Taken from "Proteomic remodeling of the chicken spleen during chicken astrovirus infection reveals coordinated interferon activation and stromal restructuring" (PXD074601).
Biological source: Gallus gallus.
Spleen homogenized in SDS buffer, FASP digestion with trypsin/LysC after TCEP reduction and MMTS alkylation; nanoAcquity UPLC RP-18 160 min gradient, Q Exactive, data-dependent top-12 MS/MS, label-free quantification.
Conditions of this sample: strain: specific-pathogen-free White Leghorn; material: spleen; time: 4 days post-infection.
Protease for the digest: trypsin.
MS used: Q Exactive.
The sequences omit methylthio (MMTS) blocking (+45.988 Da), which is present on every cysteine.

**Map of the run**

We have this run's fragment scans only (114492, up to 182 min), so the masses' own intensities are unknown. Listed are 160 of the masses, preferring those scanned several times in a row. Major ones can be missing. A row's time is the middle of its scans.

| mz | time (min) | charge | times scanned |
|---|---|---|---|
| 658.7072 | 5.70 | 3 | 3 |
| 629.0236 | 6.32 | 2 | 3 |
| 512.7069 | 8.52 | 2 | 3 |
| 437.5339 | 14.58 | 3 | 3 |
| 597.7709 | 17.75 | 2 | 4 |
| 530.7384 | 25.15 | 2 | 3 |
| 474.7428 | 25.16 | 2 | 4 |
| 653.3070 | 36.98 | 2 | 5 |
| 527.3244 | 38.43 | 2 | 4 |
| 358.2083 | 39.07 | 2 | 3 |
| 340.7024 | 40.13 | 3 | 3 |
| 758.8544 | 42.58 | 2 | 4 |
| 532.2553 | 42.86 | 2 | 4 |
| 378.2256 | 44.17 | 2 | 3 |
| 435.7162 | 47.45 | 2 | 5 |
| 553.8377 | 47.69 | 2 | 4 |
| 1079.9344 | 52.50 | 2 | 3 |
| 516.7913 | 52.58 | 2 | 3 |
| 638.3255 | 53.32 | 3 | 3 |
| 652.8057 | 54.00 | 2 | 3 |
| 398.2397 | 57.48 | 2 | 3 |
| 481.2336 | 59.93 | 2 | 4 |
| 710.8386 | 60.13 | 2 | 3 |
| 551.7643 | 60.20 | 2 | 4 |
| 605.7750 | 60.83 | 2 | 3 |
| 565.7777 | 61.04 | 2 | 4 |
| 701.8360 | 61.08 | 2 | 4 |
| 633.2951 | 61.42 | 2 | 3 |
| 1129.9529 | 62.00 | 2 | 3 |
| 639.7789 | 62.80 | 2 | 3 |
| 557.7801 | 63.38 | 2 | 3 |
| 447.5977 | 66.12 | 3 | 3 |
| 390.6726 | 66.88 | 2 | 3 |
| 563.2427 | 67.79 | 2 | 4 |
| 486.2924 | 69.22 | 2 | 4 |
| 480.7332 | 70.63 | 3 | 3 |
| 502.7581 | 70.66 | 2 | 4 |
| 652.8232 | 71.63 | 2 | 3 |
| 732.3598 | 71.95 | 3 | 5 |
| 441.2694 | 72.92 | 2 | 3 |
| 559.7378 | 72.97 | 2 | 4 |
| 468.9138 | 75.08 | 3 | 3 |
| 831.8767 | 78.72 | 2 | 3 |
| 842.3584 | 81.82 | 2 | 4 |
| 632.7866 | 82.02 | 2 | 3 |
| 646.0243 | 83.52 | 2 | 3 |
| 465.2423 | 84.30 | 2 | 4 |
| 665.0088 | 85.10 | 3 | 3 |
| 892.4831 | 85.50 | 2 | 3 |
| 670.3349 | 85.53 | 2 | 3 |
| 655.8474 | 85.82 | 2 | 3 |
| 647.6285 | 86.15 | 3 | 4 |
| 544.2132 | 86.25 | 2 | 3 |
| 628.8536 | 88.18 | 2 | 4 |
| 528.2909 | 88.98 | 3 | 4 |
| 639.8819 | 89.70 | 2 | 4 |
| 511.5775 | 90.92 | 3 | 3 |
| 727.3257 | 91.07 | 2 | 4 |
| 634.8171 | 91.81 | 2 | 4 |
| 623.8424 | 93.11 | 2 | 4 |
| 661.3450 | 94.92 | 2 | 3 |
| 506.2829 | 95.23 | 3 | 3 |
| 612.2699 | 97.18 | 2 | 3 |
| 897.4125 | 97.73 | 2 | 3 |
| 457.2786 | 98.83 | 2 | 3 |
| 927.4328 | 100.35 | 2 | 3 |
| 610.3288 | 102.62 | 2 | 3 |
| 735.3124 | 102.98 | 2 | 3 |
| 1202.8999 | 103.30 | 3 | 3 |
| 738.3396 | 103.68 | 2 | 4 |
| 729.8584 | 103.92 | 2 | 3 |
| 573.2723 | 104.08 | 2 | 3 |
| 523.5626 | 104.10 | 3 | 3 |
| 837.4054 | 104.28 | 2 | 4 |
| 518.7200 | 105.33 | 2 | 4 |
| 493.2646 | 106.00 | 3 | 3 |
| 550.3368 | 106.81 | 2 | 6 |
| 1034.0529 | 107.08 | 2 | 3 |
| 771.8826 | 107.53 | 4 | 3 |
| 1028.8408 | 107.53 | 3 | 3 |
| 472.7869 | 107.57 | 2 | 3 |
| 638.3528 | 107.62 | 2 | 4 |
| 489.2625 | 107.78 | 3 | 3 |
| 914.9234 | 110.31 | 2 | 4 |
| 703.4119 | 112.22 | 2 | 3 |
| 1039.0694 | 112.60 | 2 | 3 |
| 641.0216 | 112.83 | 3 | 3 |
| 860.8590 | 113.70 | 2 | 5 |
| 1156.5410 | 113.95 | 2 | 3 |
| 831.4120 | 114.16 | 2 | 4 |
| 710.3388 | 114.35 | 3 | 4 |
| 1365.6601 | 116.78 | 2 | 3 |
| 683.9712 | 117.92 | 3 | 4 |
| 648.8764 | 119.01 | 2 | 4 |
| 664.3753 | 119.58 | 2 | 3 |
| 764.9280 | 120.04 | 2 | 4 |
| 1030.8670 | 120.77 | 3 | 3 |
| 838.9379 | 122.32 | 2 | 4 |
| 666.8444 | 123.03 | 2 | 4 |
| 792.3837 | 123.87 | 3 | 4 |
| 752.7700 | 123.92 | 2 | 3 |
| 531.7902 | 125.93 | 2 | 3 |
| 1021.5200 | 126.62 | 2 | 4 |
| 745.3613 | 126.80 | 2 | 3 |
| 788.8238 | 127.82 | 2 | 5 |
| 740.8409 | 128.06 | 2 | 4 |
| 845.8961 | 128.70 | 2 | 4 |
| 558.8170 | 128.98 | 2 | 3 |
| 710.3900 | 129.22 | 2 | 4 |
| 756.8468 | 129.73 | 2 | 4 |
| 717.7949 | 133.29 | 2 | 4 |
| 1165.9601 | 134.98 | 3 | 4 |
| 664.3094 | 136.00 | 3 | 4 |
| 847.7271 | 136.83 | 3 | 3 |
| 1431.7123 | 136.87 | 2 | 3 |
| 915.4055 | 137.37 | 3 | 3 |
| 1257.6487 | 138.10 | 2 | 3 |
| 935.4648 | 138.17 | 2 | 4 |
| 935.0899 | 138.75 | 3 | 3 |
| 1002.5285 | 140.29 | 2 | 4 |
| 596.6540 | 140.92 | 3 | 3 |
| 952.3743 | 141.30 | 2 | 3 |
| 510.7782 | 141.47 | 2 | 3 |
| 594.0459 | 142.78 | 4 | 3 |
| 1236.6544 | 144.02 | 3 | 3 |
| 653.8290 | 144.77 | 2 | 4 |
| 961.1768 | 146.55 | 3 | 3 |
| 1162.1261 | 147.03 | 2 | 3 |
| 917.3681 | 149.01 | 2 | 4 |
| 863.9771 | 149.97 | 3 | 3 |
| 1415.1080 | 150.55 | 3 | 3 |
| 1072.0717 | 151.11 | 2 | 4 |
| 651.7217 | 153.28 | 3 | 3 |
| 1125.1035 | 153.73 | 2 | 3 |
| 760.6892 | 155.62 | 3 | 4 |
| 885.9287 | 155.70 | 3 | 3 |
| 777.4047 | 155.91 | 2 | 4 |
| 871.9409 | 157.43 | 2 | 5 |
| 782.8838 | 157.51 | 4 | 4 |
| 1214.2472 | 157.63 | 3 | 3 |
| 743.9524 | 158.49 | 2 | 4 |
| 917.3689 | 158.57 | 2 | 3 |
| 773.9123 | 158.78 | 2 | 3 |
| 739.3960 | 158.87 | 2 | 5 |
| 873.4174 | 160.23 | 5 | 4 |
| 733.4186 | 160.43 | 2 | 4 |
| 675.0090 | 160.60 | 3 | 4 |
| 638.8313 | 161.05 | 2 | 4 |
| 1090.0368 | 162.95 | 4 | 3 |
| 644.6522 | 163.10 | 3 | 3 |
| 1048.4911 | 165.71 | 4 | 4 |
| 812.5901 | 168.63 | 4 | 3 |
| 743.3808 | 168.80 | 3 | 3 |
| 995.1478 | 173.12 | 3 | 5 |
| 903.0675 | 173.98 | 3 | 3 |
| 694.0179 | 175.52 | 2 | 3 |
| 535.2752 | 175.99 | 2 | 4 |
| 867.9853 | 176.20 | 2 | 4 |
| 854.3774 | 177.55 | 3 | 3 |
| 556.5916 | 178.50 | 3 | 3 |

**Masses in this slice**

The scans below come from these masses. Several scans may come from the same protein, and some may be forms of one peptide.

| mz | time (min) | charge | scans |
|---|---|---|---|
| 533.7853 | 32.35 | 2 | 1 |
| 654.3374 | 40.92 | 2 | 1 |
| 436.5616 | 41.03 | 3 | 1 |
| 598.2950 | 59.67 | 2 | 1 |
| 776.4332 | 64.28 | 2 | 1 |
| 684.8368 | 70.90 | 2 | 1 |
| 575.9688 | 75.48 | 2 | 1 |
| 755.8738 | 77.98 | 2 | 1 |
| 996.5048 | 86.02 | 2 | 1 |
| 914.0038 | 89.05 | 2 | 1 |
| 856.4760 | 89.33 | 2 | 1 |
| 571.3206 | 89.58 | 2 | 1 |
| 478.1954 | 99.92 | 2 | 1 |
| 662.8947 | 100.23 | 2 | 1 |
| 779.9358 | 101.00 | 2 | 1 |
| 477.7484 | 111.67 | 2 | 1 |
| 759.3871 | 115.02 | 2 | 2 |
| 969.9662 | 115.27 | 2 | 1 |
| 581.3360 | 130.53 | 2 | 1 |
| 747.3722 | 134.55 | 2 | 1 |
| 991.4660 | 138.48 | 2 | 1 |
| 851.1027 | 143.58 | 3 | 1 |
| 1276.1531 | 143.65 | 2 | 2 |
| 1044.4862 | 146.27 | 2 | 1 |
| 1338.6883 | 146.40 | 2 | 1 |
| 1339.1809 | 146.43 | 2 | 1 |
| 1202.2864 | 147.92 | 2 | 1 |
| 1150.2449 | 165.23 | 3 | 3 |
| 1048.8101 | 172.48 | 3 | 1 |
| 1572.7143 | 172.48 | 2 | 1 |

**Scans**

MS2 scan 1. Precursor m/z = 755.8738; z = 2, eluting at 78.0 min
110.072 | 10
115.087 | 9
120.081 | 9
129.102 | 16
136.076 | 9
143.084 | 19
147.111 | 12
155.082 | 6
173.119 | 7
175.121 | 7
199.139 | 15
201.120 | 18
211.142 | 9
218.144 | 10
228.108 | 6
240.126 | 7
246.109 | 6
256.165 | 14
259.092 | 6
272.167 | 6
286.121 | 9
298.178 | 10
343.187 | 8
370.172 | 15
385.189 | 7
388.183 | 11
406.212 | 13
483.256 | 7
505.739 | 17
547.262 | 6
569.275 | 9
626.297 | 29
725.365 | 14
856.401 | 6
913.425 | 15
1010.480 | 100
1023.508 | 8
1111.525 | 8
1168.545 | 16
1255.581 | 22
Candidate: AALSGTPGMVGYGMAK (confidence 99%)
Protein: Dihydropteridine reductase (QDPR, Q5ZKQ2)
Ion assignments:
mz,ion
115.087,a2
129.102,y1-H2O
136.076,immonium Y
143.084,b2
147.111,y1
155.082,PG internal
201.120,y2-NH3
246.109,SGT internal
256.165,b3
286.121,PGM internal
385.189,PGMV internal
406.212,y4
483.256,b6-H2O
505.739,y10^2+
547.262,y11-H2O^2+
569.275,y5
626.297,y6
725.365,y7
856.401,y8
913.425,y9
1010.480,y10
1111.525,y11
1168.545,y12
1255.581,y13

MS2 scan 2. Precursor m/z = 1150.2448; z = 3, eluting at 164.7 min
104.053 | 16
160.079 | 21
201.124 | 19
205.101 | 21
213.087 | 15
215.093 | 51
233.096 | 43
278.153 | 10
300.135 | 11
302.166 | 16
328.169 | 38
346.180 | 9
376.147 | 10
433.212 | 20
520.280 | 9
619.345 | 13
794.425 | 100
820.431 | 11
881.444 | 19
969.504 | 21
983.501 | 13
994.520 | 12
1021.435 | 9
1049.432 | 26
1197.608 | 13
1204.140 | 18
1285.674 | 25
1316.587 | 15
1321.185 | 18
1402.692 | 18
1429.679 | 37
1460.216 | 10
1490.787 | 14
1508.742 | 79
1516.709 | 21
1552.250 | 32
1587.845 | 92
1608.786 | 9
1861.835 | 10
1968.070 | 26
Candidate: MTISPDYAYGSTGHPGIIPPNATLIFDVELMK (confidence 90%)
Protein: peptidylprolyl isomerase (FKBP12, Q90ZG0)
Ion assignments:
mz,ion
104.053,immonium M
201.124,IS internal
205.101,a2
213.087,PD internal
233.096,b2
278.153,y2
328.169,b3-H2O
346.180,b3
376.147,PDY internal
433.212,b4
520.280,y4
619.345,y5
794.425,y14^2+
881.444,y7
994.520,y8
1204.140,y23^2+
1285.674,y24^2+
1321.185,y25^2+
1460.216,y27^2+
1490.787,y13
1508.742,y28^2+
1552.250,y29^2+
1587.845,y14
1968.070,y18

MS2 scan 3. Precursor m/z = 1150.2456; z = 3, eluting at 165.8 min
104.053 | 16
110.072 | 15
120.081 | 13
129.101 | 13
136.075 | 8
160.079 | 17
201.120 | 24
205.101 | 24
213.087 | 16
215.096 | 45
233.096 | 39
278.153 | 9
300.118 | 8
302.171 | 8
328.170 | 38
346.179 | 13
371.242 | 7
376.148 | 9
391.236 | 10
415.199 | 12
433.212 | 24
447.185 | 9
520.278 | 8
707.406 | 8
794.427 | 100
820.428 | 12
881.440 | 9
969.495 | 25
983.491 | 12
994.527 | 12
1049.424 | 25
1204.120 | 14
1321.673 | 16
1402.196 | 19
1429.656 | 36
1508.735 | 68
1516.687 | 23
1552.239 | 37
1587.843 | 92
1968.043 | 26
Same precursor as scan 2. Recurring here: that scan's b4, y2, y4, y7, y8, y14, y14^2+ and y23^2+.
Candidate: MTISPDYAYGSTGHPGIIPPNATLIFDVELMK (confidence 90%)
Protein: peptidylprolyl isomerase (FKBP12, Q90ZG0)
Ion assignments:
mz,ion
104.053,immonium M
110.072,immonium H
120.081,immonium F
129.101,y1-H2O
136.075,immonium Y
205.101,a2
213.087,PD internal
233.096,b2
278.153,y2
300.118,SPD internal
302.171,TIS internal
328.170,b3-H2O
346.179,b3
376.148,PDY internal
391.236,y3
415.199,b4-H2O
433.212,b4
447.185,PDYA internal
520.278,y4
794.427,y14^2+
881.440,y7
994.527,y8
1204.120,y23^2+
1587.843,y14

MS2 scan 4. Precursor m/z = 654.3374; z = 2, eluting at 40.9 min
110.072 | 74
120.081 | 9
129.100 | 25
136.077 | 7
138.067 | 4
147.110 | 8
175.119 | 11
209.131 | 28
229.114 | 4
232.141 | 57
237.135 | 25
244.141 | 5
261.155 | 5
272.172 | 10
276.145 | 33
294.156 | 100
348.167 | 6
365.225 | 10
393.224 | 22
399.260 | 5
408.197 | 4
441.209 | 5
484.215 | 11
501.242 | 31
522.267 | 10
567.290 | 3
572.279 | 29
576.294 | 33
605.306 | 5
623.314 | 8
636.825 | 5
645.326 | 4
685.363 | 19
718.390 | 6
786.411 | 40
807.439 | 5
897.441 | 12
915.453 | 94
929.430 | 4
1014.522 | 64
Candidate: GVHVETIAPGDGR (confidence 99%)
Protein: peptidylprolyl isomerase (FKBP12, Q90ZG0)
Ion assignments:
mz,ion
110.072,immonium H
129.100,a2
175.119,y1
232.141,y2
237.135,VH internal
276.145,b3-H2O
294.156,b3
393.224,b4
484.215,y5-NH3
501.242,y5
522.267,b5
572.279,y6
576.294,y11^2+
605.306,b6-H2O
623.314,b6
685.363,y7
718.390,b7-H2O
786.411,y8
807.439,b8
897.441,y9-H2O
915.453,y9
1014.522,y10

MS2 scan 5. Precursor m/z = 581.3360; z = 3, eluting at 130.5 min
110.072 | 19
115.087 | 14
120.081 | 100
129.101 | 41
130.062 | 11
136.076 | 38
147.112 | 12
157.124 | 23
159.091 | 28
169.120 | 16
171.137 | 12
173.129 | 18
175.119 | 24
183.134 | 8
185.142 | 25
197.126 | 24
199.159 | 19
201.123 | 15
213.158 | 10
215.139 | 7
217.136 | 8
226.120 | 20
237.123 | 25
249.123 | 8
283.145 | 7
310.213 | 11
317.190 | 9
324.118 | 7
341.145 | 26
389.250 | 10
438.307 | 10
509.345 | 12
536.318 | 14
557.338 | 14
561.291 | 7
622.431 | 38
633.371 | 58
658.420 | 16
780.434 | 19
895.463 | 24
Candidate: ALKPVIPQDFPFTIR (confidence 99%)
Protein: Polyribonucleotide nucleotidyltransferase 1, mitochondrial (PNPT1, A0A1D5NZ09)
Ion assignments:
mz,ion
120.081,immonium F
175.119,y1
197.126,b4-NH3^2+
213.158,VI internal
215.139,TI internal
226.120,PQ internal
249.123,FT internal
310.213,PVI internal
317.190,y5^2+
341.145,PQD internal
389.250,y3
438.307,LKPV internal
509.345,b5
536.318,y4
622.431,b6
633.371,y5
780.434,y6
895.463,y7

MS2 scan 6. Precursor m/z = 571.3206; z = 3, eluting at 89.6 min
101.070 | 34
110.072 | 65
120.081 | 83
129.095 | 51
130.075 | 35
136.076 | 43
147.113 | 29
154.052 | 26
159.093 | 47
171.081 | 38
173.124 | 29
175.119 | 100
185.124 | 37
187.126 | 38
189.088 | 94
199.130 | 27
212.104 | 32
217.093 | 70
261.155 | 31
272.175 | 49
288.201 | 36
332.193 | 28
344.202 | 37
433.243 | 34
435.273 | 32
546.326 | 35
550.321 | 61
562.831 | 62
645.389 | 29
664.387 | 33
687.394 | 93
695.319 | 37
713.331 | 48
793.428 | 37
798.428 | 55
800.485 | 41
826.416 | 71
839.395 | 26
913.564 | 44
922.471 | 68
Candidate: NRPNSGSLIQVITAGGK (confidence 99%)
Protein: Dihydropteridine reductase (QDPR, Q5ZKQ2)
Ion assignments:
mz,ion
101.070,immonium Q
147.113,y1
261.155,y3
332.193,y4
433.243,y5
546.326,y6
645.389,y7
695.319,b7-H2O
713.331,b7
826.416,b8
922.471,b9-NH3

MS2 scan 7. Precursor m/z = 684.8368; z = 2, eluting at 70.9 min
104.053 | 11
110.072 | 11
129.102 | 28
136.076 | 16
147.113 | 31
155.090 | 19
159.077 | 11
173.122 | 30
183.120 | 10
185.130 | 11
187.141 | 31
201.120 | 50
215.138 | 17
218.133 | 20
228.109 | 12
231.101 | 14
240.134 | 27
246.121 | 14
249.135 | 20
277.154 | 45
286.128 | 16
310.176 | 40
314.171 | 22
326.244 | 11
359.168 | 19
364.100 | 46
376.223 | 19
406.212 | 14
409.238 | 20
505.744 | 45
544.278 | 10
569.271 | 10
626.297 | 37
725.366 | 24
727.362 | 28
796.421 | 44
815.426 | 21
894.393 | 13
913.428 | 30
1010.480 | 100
Relative to scan 1, this peptide measures about 142.07 Da lighter. The peaks in common include that scan's y1, y4, y5, y6, y7, y9, y10 and y10^2+.
Candidate: LSGTPGMVGYGMAK (confidence 99%)
Protein: Dihydropteridine reductase (QDPR, Q5ZKQ2)
Ion assignments:
mz,ion
104.053,immonium M
129.102,y1-H2O
136.076,immonium Y
147.113,y1
240.134,b3-H2O
406.212,y4
505.744,y10^2+
569.271,y5
626.297,y6
725.366,y7
913.428,y9
1010.480,y10

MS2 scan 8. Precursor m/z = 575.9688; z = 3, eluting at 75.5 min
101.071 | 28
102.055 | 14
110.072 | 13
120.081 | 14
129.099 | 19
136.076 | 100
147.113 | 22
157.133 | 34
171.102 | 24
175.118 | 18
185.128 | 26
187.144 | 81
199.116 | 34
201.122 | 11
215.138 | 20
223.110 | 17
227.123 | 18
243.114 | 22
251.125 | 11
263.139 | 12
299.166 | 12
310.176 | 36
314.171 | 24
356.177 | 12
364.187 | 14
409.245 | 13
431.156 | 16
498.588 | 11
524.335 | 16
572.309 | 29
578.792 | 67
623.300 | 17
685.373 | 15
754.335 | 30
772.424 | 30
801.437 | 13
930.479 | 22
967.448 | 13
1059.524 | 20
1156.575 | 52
Candidate: TLQNLPEENYHVLR (confidence 99%)
Protein: Rho GTPase activating protein 1 (ARHGAP1, A0A8V0ZTS4)
Ion assignments:
mz,ion
101.071,immonium Q
102.055,immonium E
110.072,immonium H
136.076,immonium Y
175.118,y1
187.144,a2
215.138,b2
524.335,y4
578.792,y9^2+
801.437,y6
930.479,y7
1059.524,y8
1156.575,y9

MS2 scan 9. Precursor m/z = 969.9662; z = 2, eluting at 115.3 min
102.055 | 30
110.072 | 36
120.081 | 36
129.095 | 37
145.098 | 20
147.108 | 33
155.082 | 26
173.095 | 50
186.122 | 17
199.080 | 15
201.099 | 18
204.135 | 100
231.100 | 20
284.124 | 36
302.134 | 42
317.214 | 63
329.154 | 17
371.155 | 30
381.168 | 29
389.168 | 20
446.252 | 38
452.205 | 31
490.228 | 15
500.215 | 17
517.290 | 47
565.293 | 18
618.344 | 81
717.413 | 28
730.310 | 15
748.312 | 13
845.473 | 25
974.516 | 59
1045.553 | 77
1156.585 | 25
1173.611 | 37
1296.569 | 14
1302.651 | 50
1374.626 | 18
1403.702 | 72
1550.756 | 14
Candidate: ATESFTEQAEQVTAEIGK (confidence 99%)
Protein: Dihydropteridine reductase (QDPR, Q5ZKQ2)
Ion assignments:
mz,ion
102.055,immonium E
120.081,immonium F
145.098,a2
155.082,b2-H2O
173.095,b2
186.122,y2-H2O
204.135,y2
284.124,b3-H2O
302.134,b3
317.214,y3
371.155,b4-H2O
389.168,b4
618.344,y6
717.413,y7
748.312,b7-H2O
845.473,y8
974.516,y9
1045.553,y10
1156.585,y11-NH3
1173.611,y11
1302.651,y12
1403.702,y13
1550.756,y14

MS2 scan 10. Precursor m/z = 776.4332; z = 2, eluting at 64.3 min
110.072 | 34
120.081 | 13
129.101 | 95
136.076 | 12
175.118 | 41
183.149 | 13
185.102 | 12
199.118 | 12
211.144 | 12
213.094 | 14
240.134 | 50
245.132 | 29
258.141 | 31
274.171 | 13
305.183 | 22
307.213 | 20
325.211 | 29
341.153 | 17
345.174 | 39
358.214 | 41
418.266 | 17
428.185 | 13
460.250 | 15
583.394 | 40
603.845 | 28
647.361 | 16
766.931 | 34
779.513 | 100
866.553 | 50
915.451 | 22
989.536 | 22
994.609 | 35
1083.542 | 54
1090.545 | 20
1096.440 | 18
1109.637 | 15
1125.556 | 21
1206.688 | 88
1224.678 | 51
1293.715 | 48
Candidate: EKSPDQSPVPLVVR selected as M+1 (confidence 99%)
Protein: Rho GTPase activating protein 1 (ARHGAP1, A0A8V0ZTS4)
Ion assignments:
mz,ion
175.118,y1
183.149,PL-CO internal
211.144,PL internal
240.134,b2-H2O
258.141,b2
345.174,b3
583.394,y5
603.845,y11^2+
647.361,y12^2+
766.931,precursor-H2O^2+
779.513,y7
866.553,y8
994.609,y9
1109.637,y10
1206.688,y11
1293.715,y12

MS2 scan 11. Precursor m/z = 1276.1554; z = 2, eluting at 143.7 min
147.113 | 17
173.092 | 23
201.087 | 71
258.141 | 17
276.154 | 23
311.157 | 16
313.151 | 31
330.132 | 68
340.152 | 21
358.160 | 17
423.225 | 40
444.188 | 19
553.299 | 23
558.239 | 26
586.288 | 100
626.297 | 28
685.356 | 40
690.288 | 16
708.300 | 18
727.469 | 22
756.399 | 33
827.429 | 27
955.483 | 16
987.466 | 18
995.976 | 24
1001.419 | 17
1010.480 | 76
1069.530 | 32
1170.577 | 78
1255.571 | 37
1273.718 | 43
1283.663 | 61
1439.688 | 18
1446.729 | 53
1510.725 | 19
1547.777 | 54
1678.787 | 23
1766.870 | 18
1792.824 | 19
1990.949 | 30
Against scan 1, the neutral mass is about 1040.56 Da heavier. Recurring here: that scan's y1, y6, y10 and y13.
Candidate: EGGLLTLTGAQAALSGTPGMVGYGMAK (confidence 90%)
Protein: Dihydropteridine reductase (QDPR, Q5ZKQ2)
Ion assignments:
mz,ion
147.113,y1
553.299,b6-H2O
626.297,y6
1010.480,y10
1255.571,y13
1439.688,y15
1510.725,y16
1766.870,y19

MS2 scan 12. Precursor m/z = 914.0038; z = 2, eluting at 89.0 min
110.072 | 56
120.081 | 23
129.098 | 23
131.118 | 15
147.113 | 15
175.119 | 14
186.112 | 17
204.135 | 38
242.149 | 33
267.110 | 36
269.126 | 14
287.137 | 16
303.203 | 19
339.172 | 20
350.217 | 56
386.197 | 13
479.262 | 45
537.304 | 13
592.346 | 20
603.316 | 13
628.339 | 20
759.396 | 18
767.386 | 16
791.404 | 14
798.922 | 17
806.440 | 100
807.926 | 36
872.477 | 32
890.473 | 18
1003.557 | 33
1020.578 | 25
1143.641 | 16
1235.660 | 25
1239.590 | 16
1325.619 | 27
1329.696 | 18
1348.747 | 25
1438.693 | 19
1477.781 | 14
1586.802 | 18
Candidate: IVHELNTTIPTASFVGK (confidence 99%)
Protein: Protein MIX23 (CCDC58, A0A8V0ZM84)
Ion assignments:
mz,ion
110.072,immonium H
120.081,immonium F
147.113,y1
204.135,y2
267.110,HE internal
303.203,y3
350.217,b3
479.262,b4
537.304,y5
592.346,b5
603.316,PTASFV internal
798.922,y15-H2O^2+
806.440,y8
807.926,y15^2+
890.473,b8-H2O
1003.557,b9-H2O
1020.578,y10
1235.660,y12
1348.747,y13
1477.781,y14
Likely also present: IQAGEGETAVLNQLQEK, charge 2, m/z 914.48; its peaks: b2 242.149, y6 759.396, y10 1143.641, y12 1329.696, y15 1586.802

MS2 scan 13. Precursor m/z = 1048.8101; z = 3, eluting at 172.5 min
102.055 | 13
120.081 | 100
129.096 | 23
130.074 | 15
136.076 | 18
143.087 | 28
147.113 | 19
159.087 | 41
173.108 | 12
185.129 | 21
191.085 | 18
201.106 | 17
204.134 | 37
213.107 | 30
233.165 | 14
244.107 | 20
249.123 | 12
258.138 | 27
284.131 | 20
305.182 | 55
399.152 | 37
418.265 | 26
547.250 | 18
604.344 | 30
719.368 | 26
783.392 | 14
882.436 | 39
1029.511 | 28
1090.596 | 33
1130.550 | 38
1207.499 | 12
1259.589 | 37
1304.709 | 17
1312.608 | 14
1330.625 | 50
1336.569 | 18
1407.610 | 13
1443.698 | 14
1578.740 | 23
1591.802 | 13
Candidate: SMPDADFSSWTSLEFIAETFYDWITGK (confidence 90%)
Protein: Dihydropteridine reductase (QDPR, Q5ZKQ2)
Ion assignments:
mz,ion
102.055,immonium E
120.081,immonium F
136.076,immonium Y
147.113,y1
185.129,IA internal
191.085,a2
204.134,y2
249.123,TF internal
305.182,y3
399.152,PDAD internal
418.265,y4
604.344,y5
719.368,y6
882.436,y7
1029.511,y8
1130.550,y9
1259.589,y10
1312.608,y11-H2O
1330.625,y11
1443.698,y12

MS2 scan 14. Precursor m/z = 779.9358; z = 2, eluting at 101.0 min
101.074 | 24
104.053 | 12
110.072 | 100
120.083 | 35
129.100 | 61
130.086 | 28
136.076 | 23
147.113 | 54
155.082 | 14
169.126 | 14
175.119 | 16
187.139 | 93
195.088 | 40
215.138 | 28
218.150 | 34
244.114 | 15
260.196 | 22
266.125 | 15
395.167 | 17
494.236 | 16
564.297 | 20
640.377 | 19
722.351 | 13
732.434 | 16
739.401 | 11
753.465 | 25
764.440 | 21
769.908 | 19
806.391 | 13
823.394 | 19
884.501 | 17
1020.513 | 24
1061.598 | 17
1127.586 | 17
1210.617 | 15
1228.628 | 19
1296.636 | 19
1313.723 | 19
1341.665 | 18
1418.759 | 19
Candidate: REILQIMNETLAK (confidence 99%)
Protein: Polyribonucleotide nucleotidyltransferase 1, mitochondrial (PNPT1, A0A1D5NZ09)
Ion assignments:
mz,ion
104.053,immonium M
130.086,y1-NH3
147.113,y1
218.150,y2
564.297,b9^2+
640.377,b5
753.465,b6
884.501,b7
1127.586,b9
1210.617,b10-H2O
1228.628,b10

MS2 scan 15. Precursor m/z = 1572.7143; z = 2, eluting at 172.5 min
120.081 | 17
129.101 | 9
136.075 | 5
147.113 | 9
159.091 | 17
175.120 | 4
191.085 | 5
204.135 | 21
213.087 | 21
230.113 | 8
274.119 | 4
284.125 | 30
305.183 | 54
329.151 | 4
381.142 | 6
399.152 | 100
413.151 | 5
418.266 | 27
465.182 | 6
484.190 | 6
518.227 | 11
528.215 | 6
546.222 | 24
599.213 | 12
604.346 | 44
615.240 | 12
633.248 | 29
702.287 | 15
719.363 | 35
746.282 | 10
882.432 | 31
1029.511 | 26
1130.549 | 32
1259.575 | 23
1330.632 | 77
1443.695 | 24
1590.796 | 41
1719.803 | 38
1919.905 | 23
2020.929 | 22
The same neutral mass as scan 13, in a different charge state and at about the same time. The peaks in common include that scan's y5, y6, y7, y8, y9, y10, y11 and y12.
Candidate: SMPDADFSSWTSLEFIAETFYDWITGK (confidence 99%)
Protein: Dihydropteridine reductase (QDPR, Q5ZKQ2)
Ion assignments:
mz,ion
120.081,immonium F
129.101,y1-H2O
136.075,immonium Y
147.113,y1
159.091,immonium W
191.085,a2
204.135,y2
213.087,PD internal
274.119,SW internal
284.125,PDA internal
305.183,y3
399.152,PDAD internal
413.151,b4-H2O
418.266,y4
484.190,b5-H2O
546.222,PDADF internal
599.213,b6-H2O
604.346,y5
633.248,PDADFS internal
719.363,y6
746.282,b7-H2O
882.432,y7
1029.511,y8
1130.549,y9
1259.575,y10
1330.632,y11
1443.695,y12
1590.796,y13
1719.803,y14
1919.905,y16

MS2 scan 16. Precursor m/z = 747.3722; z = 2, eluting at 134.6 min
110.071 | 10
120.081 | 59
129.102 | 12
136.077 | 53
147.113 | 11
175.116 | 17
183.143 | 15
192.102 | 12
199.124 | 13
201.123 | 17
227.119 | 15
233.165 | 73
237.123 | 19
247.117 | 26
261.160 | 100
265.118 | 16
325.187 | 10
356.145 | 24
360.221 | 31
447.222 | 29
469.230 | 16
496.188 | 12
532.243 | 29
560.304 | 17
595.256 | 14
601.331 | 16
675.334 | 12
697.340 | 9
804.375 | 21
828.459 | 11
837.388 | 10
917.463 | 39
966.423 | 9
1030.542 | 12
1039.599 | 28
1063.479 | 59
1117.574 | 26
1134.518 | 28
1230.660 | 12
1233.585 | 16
Candidate: LFVAPEEIVECAK (confidence 99%)
Protein: Polyribonucleotide nucleotidyltransferase 1, mitochondrial (PNPT1, A0A1D5NZ09)
Ion assignments:
mz,ion
120.081,immonium F
129.102,y1-H2O
147.113,y1
201.123,y2-NH3
233.165,a2
261.160,b2
356.145,PEE internal
360.221,b3
469.230,PEEI internal
496.188,y4
532.243,y9^2+
595.256,y5
697.340,PEEIVE internal
837.388,y7
966.423,y8
1063.479,y9
1134.518,y10
1233.585,y11
Likely also present: YTLSILEDIGGGEK, charge 2, m/z 747.89; its peaks: b2 265.118, y5 447.222, y6 560.304, y7 675.334, y8 804.375, y9 917.463, y10 1030.542, y11 1117.574, y12 1230.660

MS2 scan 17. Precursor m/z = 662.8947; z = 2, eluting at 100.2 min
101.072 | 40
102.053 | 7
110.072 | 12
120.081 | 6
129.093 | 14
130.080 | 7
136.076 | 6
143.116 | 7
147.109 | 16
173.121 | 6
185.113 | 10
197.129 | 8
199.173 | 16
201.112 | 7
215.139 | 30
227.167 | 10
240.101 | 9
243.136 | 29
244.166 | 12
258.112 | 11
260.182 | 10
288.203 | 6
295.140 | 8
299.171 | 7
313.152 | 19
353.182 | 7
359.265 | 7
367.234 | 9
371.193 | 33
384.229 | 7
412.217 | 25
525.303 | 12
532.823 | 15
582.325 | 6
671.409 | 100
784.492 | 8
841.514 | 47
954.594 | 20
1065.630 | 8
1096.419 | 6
Candidate: LEQLGIPSQVLK (confidence 99%)
Protein: Rho GTPase activating protein 1 (ARHGAP1, A0A8V0ZTS4)
Ion assignments:
mz,ion
101.072,immonium Q
215.139,a2
243.136,b2
295.140,PSQ-H2O internal
299.171,QLG internal
313.152,PSQ internal
353.182,b3-H2O
359.265,y3
371.193,b3
412.217,PSQV internal
525.303,PSQVL internal
532.823,y10-H2O^2+
671.409,y6
784.492,y7
841.514,y8
954.594,y9
1065.630,y10-NH3

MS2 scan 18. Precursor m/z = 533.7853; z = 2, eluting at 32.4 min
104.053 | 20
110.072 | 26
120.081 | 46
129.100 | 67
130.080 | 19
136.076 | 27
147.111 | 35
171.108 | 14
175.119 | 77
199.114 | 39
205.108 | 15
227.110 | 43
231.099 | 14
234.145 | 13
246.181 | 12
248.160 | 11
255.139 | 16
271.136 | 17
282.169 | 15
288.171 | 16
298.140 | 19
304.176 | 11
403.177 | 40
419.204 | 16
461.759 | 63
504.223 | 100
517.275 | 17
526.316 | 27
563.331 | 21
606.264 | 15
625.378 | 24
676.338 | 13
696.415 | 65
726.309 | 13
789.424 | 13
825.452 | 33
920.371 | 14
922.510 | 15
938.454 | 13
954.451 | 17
Candidate: GSPEAVTHLR (confidence 99%)
Protein: Rho GTPase activating protein 1 (ARHGAP1, A0A8V0ZTS4)
Ion assignments:
mz,ion
110.072,immonium H
175.119,y1
298.140,PEA internal
461.759,y8^2+
625.378,y5
696.415,y6
825.452,y7
922.510,y8

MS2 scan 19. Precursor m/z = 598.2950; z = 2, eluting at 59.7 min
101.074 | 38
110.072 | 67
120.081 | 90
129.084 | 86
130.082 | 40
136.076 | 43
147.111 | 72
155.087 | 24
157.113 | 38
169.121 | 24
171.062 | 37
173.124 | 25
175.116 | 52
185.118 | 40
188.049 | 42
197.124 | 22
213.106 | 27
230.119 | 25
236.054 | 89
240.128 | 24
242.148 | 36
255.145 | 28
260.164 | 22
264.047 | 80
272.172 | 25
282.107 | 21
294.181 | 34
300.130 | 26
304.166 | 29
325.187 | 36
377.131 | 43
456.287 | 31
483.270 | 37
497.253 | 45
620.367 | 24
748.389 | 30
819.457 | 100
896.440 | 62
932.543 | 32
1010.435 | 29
Candidate: NCIAQTSSVVK (confidence 99%)
Protein: Protein MIX23 (CCDC58, A0A8V0ZM84)
Ion assignments:
mz,ion
147.111,y1
236.054,a2
260.164,y5^2+
264.047,b2
377.131,b3
620.367,y6
819.457,y8
932.543,y9

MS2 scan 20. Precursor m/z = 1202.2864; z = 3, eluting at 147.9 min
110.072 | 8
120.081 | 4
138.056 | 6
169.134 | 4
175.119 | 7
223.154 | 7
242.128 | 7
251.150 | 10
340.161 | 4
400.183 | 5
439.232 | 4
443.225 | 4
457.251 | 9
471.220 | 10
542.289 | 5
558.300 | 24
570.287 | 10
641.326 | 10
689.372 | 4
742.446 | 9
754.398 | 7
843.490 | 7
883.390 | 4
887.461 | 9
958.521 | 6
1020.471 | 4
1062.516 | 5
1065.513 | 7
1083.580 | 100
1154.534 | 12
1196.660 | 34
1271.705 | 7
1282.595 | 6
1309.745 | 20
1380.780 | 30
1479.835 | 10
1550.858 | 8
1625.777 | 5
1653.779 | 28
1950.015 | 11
Candidate: GAVHQLCQSLAGANSGLPSGSAAVAILPVTLDTPANR selected as M+2 (confidence 90%)
Protein: Dihydropteridine reductase (QDPR, Q5ZKQ2)
Ion assignments:
mz,ion
110.072,immonium H
175.119,y1
400.183,PSGSA internal
457.251,y4
471.220,PSGSAA internal
542.289,y10^2+
558.300,y5
883.390,b8
887.461,y8
1083.580,y10
1154.534,b11
1196.660,y11
1282.595,b13
1309.745,y12
1380.780,y13
1479.835,y14
1625.777,a17
1653.779,b17

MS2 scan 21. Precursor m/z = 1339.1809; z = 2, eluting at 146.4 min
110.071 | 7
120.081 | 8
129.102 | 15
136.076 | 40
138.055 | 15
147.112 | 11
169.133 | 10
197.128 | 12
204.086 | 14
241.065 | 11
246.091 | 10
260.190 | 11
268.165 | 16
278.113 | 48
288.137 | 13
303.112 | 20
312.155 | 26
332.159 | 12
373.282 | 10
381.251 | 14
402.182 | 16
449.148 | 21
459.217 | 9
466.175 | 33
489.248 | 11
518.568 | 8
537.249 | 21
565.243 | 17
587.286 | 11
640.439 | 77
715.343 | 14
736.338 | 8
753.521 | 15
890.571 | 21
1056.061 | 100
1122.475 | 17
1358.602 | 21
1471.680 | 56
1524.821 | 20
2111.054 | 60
Candidate: YNMGVPVDFQQYEDVHLPAVILK selected as M+2 (confidence 90%)
Protein: Rho GTPase activating protein 1 (ARHGAP1, A0A8V0ZTS4)
Ion assignments:
mz,ion
110.071,immonium H
120.081,immonium F
129.102,y1-H2O
136.076,immonium Y
147.112,y1
169.133,VP-CO internal
197.128,VP internal
246.091,NM internal
268.165,PAV internal
278.113,b2
288.137,MGV internal
303.112,NMG internal
312.155,PVD internal
373.282,y3
381.251,LPAV internal
402.182,NMGV internal
449.148,b4-NH3
466.175,b4
537.249,a5
565.243,b5
640.439,y6
715.343,PVDFQQ internal
753.521,y7
1056.061,y18^2+

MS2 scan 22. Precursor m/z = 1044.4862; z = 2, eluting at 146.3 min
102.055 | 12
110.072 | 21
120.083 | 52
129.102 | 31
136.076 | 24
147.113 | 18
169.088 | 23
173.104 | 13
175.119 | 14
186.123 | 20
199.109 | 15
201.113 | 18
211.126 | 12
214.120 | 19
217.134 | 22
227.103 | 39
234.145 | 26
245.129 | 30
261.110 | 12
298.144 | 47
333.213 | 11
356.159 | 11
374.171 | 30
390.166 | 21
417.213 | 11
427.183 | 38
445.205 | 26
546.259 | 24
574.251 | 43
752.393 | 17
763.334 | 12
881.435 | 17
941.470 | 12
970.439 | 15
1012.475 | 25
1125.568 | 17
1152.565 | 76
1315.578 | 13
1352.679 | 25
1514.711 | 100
Candidate: FPEAEPYEIMESFNAVSK (confidence 99%)
Protein: Polyribonucleotide nucleotidyltransferase 1, mitochondrial (PNPT1, A0A1D5NZ09)
Ion assignments:
mz,ion
102.055,immonium E
120.083,immonium F
129.102,y1-H2O
136.076,immonium Y
147.113,y1
199.109,PE-CO internal
217.134,a2
227.103,PE internal
234.145,y2
245.129,b2
333.213,y3
356.159,b3-H2O
374.171,b3
390.166,EPY internal
417.213,a4
427.183,PEAE internal
445.205,b4
546.259,a5
574.251,b5
752.393,y7
763.334,PYEIME internal
881.435,y8
1012.475,y9
1125.568,y10
1514.711,y13

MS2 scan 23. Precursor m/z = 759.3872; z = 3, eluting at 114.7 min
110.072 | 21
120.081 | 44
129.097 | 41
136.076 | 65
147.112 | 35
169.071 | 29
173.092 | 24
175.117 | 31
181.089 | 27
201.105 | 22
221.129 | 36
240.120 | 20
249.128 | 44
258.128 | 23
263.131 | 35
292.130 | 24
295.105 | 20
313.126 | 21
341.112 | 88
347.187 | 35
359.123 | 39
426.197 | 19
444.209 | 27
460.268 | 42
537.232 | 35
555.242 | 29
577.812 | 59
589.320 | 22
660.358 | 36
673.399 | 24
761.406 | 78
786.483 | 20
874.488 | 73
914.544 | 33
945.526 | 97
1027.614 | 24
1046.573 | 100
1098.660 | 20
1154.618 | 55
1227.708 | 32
Candidate: unassigned
Several fragments fit a peptide of similar m/z: EGGDLTALTAELAEK, charge 2, m/z 759.39; its peaks: y1 147.112, y5 589.320, y6 660.358, y7 761.406, y8 874.488, y9 945.526, y10 1046.573

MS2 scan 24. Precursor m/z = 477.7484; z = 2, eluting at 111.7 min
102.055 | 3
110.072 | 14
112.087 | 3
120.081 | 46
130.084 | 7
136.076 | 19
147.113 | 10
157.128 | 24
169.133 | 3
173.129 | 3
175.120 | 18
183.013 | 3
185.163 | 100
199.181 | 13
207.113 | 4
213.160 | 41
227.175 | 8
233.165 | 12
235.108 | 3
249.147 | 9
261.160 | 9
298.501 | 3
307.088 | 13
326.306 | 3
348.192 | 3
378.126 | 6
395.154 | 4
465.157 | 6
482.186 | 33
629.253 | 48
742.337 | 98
Candidate: VILFSACR (confidence 99%)
Protein: Rho GTPase activating protein 1 (ARHGAP1, A0A8V0ZTS4)
Ion assignments:
mz,ion
112.087,immonium R-NH3
120.081,immonium F
175.120,y1
185.163,a2
199.181,IL-CO internal
207.113,FS-CO internal
213.160,b2
227.175,IL internal
233.165,LF-CO internal
235.108,FS internal
261.160,LF internal
307.088,y2-NH3
348.192,LFS internal
378.126,y3-NH3
395.154,y3
465.157,y4-NH3
482.186,y4
629.253,y5
742.337,y6

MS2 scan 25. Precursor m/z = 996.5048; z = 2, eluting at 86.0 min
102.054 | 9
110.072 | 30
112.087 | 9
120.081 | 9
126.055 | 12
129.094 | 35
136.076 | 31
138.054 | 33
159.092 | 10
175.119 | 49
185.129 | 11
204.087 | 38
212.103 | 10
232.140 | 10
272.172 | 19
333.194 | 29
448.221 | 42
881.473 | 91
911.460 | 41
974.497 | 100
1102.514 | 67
Candidate: no peptide assigned

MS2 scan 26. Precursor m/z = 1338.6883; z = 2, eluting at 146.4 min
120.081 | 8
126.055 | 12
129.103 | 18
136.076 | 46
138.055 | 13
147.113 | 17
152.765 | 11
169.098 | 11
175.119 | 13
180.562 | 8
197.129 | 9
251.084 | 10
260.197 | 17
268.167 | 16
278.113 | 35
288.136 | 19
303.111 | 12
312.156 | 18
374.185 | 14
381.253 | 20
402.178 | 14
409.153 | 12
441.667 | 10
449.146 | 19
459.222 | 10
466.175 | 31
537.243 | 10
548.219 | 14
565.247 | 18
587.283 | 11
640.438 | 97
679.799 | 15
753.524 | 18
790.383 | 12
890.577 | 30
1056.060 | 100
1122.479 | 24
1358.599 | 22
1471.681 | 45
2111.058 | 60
Candidate: YNMGVPVDFQQYEDVHLPAVILK selected as M+1 (confidence 90%)
Protein: Rho GTPase activating protein 1 (ARHGAP1, A0A8V0ZTS4)
Ion assignments:
mz,ion
120.081,immonium F
129.103,y1-H2O
136.076,immonium Y
147.113,y1
169.098,PA internal
197.129,VP internal
260.197,y2
268.167,PAV internal
278.113,b2
288.136,MGV internal
303.111,NMG internal
312.156,PVD internal
381.253,LPAV internal
402.178,NMGV internal
409.153,b3
449.146,b4-NH3
459.222,PVDF internal
466.175,b4
548.219,b5-NH3
565.247,b5
587.283,PVDFQ internal
640.438,y6
753.524,y7
890.577,y8
1056.060,y18^2+

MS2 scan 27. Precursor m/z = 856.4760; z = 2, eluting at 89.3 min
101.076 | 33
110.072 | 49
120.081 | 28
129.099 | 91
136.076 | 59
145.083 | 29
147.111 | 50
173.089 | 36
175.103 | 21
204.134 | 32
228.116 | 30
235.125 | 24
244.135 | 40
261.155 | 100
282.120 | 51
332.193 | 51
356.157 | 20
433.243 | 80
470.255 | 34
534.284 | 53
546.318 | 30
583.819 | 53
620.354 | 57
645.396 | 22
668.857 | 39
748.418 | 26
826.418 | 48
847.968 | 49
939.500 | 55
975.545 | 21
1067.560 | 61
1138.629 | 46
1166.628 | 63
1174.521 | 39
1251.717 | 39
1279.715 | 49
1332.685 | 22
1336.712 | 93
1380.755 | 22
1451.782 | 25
The same neutral mass as scan 6, at another charge and at about the same time. Shared peaks include scan 6's b8, y1, y3, y4, y5, y6 and y7.
Candidate: NRPNSGSLIQVITAGGK (confidence 99%)
Protein: Dihydropteridine reductase (QDPR, Q5ZKQ2)
Ion assignments:
mz,ion
147.111,y1
204.134,y2
261.155,y3
332.193,y4
356.157,PNSG internal
433.243,y5
470.255,b9^2+
534.284,b10^2+
546.318,y6
583.819,b11^2+
645.396,y7
826.418,b8
847.968,precursor-NH3^2+
939.500,b9
1067.560,b10
1138.629,a11
1166.628,b11
1251.717,a12
1279.715,b12
1380.755,b13
1451.782,b14

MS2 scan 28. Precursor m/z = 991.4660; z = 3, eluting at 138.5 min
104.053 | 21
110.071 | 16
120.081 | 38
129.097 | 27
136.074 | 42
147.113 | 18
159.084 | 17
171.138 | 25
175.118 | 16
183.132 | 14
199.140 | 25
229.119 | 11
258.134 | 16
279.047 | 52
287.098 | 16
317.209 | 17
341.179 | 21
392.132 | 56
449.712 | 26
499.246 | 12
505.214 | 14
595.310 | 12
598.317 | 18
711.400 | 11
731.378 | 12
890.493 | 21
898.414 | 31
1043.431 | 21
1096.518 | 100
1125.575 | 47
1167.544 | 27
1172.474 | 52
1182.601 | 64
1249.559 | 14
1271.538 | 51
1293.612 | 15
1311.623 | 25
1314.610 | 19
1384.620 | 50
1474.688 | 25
Candidate: TGVTLSQLDEETYSMFAPTPSAMHEAR selected as M+3 (confidence 60%)
Protein: Polyribonucleotide nucleotidyltransferase 1, mitochondrial (PNPT1, A0A1D5NZ09), if the peptide is right
Ion assignments:
mz,ion
104.053,immonium M
110.071,immonium H
120.081,immonium F
136.074,immonium Y
175.118,y1
341.179,b4-H2O
449.712,y8^2+
898.414,y8
1096.518,y10
1167.544,y11
1249.559,y22^2+
1314.610,y12

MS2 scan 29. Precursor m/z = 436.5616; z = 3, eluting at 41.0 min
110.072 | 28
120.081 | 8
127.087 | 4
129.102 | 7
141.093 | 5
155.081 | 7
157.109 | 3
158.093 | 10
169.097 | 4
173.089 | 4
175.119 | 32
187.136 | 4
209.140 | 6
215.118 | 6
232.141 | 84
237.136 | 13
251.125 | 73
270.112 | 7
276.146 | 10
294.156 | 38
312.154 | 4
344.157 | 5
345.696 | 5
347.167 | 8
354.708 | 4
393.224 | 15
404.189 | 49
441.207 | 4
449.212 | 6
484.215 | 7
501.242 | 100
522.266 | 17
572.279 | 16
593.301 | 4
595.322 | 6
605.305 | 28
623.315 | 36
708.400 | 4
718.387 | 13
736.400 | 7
Same neutral mass as scan 4, at another charge and at about the same time. Shared peaks include scan 4's b3, b4, b5, b6, y1, y2, y5 and y6.
Candidate: GVHVETIAPGDGR (confidence 99%)
Protein: peptidylprolyl isomerase (FKBP12, Q90ZG0)
Ion assignments:
mz,ion
110.072,immonium H
127.087,PG-CO internal
129.102,a2
155.081,PG internal
157.109,y1-H2O
158.093,y1-NH3
169.097,AP internal
175.119,y1
209.140,VH-CO internal
232.141,y2
237.136,VH internal
251.125,y5^2+
276.146,b3-H2O
294.156,b3
347.167,y3
393.224,b4
404.189,y4
484.215,y5-NH3
501.242,y5
522.266,b5
572.279,y6
595.322,a6
605.305,b6-H2O
623.315,b6
708.400,a7
718.387,b7-H2O
736.400,b7

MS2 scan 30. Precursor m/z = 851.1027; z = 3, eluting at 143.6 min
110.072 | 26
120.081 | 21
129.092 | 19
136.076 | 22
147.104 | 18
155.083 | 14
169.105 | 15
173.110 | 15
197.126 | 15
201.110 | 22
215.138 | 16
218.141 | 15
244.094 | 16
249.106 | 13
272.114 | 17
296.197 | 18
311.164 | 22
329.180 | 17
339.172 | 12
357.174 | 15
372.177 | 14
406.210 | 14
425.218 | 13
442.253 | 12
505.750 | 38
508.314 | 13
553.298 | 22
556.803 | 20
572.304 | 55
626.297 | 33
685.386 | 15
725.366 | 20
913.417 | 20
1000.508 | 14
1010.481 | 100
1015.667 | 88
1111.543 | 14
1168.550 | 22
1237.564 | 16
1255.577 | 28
The same neutral mass as scan 11, in a different charge state and at about the same time. Shared peaks include that scan's y6, y10 and y13.
Candidate: EGGLLTLTGAQAALSGTPGMVGYGMAK (confidence 90%)
Protein: Dihydropteridine reductase (QDPR, Q5ZKQ2)
Ion assignments:
mz,ion
136.076,immonium Y
155.083,PG internal
197.126,LT-H2O internal
215.138,LT internal
244.094,b3
329.180,a4
339.172,b4-H2O
357.174,b4
406.210,y4
505.750,y10^2+
553.298,b6-H2O
626.297,y6
725.366,y7
913.417,y9
1010.481,y10
1111.543,y11
1168.550,y12
1237.564,y13-H2O
1255.577,y13

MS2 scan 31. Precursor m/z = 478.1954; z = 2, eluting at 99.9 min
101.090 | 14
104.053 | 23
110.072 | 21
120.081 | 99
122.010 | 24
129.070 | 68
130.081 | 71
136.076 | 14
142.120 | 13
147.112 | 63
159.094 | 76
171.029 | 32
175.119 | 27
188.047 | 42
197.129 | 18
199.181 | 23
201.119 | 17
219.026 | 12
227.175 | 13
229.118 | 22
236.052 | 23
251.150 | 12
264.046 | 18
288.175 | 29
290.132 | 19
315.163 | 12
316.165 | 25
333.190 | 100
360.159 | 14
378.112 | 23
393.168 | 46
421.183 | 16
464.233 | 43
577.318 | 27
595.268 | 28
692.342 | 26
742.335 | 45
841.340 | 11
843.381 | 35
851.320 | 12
Candidate: NCDLMWK (confidence 99%)
Protein: Dihydropteridine reductase (QDPR, Q5ZKQ2)
Ion assignments:
mz,ion
104.053,immonium M
147.112,y1
159.094,immonium W
236.052,a2
264.046,b2
316.165,y2-NH3
333.190,y2
360.159,DLM internal
378.112,CDL internal
464.233,y3
577.318,y4
692.342,y5
841.340,y6

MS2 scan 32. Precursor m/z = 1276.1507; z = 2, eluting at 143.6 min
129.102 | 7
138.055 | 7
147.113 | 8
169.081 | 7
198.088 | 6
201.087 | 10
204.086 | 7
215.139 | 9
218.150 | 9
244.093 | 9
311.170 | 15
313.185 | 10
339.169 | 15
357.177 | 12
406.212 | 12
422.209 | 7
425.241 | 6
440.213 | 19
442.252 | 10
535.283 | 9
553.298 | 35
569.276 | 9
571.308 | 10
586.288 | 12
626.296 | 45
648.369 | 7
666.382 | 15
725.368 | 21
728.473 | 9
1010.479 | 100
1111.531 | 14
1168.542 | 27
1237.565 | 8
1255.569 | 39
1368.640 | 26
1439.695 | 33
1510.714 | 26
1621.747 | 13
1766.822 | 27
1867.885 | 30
Same neutral mass as scan 30, in a different charge state and at about the same time. Shared peaks include that scan's b4, y4, y6, y7, y10, y11, y12 and y13.
Candidate: EGGLLTLTGAQAALSGTPGMVGYGMAK (confidence 98%)
Protein: Dihydropteridine reductase (QDPR, Q5ZKQ2)
Ion assignments:
mz,ion
129.102,y1-H2O
147.113,y1
215.139,LT internal
218.150,y2
244.093,b3
339.169,b4-H2O
357.177,b4
406.212,y4
553.298,b6-H2O
569.276,y5
571.308,b6
626.296,y6
666.382,b7-H2O
725.368,y7
1010.479,y10
1111.531,y11
1168.542,y12
1237.565,y13-H2O
1255.569,y13
1368.640,y14
1439.695,y15
1510.714,y16
1621.747,y17-NH3
1766.822,y19
1867.885,y20

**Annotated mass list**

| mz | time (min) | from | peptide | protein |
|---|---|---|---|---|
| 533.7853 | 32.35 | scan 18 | GSPEAVTHLR | ARHGAP1 |
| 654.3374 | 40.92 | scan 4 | GVHVETIAPGDGR | FKBP12 |
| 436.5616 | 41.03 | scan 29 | GVHVETIAPGDGR | FKBP12 |
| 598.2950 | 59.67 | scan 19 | NCIAQTSSVVK | CCDC58 |
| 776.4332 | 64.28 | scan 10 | EKSPDQSPVPLVVR selected as M+1 | ARHGAP1 |
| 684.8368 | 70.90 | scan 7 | LSGTPGMVGYGMAK | QDPR |
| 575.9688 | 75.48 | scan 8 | TLQNLPEENYHVLR | ARHGAP1 |
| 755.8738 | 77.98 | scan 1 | AALSGTPGMVGYGMAK | QDPR |
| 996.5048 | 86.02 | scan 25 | unassigned | - |
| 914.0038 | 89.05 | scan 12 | IVHELNTTIPTASFVGK | CCDC58 |
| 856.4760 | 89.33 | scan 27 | NRPNSGSLIQVITAGGK | QDPR |
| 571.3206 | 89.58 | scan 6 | NRPNSGSLIQVITAGGK | QDPR |
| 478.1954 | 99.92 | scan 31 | NCDLMWK | QDPR |
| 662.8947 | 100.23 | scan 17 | LEQLGIPSQVLK | ARHGAP1 |
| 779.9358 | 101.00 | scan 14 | REILQIMNETLAK | PNPT1 |
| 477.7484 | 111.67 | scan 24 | VILFSACR | ARHGAP1 |
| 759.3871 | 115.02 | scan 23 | unassigned | - |
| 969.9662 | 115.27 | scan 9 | ATESFTEQAEQVTAEIGK | QDPR |
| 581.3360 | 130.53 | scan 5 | ALKPVIPQDFPFTIR | PNPT1 |
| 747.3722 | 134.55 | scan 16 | LFVAPEEIVECAK | PNPT1 |
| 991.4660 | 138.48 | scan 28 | TGVTLSQLDEETYSMFAPTPSAMHEAR selected as M+3 (uncertain) | PNPT1, if the peptide is right |
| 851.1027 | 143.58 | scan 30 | EGGLLTLTGAQAALSGTPGMVGYGMAK | QDPR |
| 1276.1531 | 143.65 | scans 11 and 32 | EGGLLTLTGAQAALSGTPGMVGYGMAK | QDPR |
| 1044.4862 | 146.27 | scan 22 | FPEAEPYEIMESFNAVSK | PNPT1 |
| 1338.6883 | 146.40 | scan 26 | YNMGVPVDFQQYEDVHLPAVILK selected as M+1 | ARHGAP1 |
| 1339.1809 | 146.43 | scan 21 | YNMGVPVDFQQYEDVHLPAVILK selected as M+2 | ARHGAP1 |
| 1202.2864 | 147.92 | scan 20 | GAVHQLCQSLAGANSGLPSGSAAVAILPVTLDTPANR selected as M+2 | QDPR |
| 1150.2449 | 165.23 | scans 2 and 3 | MTISPDYAYGSTGHPGIIPPNATLIFDVELMK | FKBP12 |
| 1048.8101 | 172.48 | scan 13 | SMPDADFSSWTSLEFIAETFYDWITGK | QDPR |
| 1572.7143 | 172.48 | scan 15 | SMPDADFSSWTSLEFIAETFYDWITGK | QDPR |

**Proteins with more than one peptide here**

- Scans 1, 6, 7, 9, 11, 13, 15, 20, 27, 30, 31 and 32: 8 peptides of Dihydropteridine reductase (QDPR, Q5ZKQ2). These scans cover residues 50-67, 97-103, 122-185 and 187-230 of its 238 residues.
- Scans 2, 3, 4 and 29: 2 peptides of peptidylprolyl isomerase (FKBP12, Q90ZG0). These scans cover residues 2-14 and 75-106 of its 108 residues.
- Scans 5, 14, 16 and 22: 4 peptides of Polyribonucleotide nucleotidyltransferase 1, mitochondrial (PNPT1, A0A1D5NZ09). These scans cover residues 293-305, 345-362, 474-488 and 600-612 of its 800 residues. Scan 28 may belong here too.
- Scans 8, 10, 17, 18, 21, 24 and 26: 6 peptides of Rho GTPase activating protein 1 (ARHGAP1, A0A8V0ZTS4). These scans cover residues 51-60, 96-103, 212-223, 262-275, 308-330 and 367-380 of its 447 residues.
- Scans 12 and 19: 2 peptides of Protein MIX23 (CCDC58, A0A8V0ZM84). These scans cover residues 30-46 and 73-83 of its 147 residues.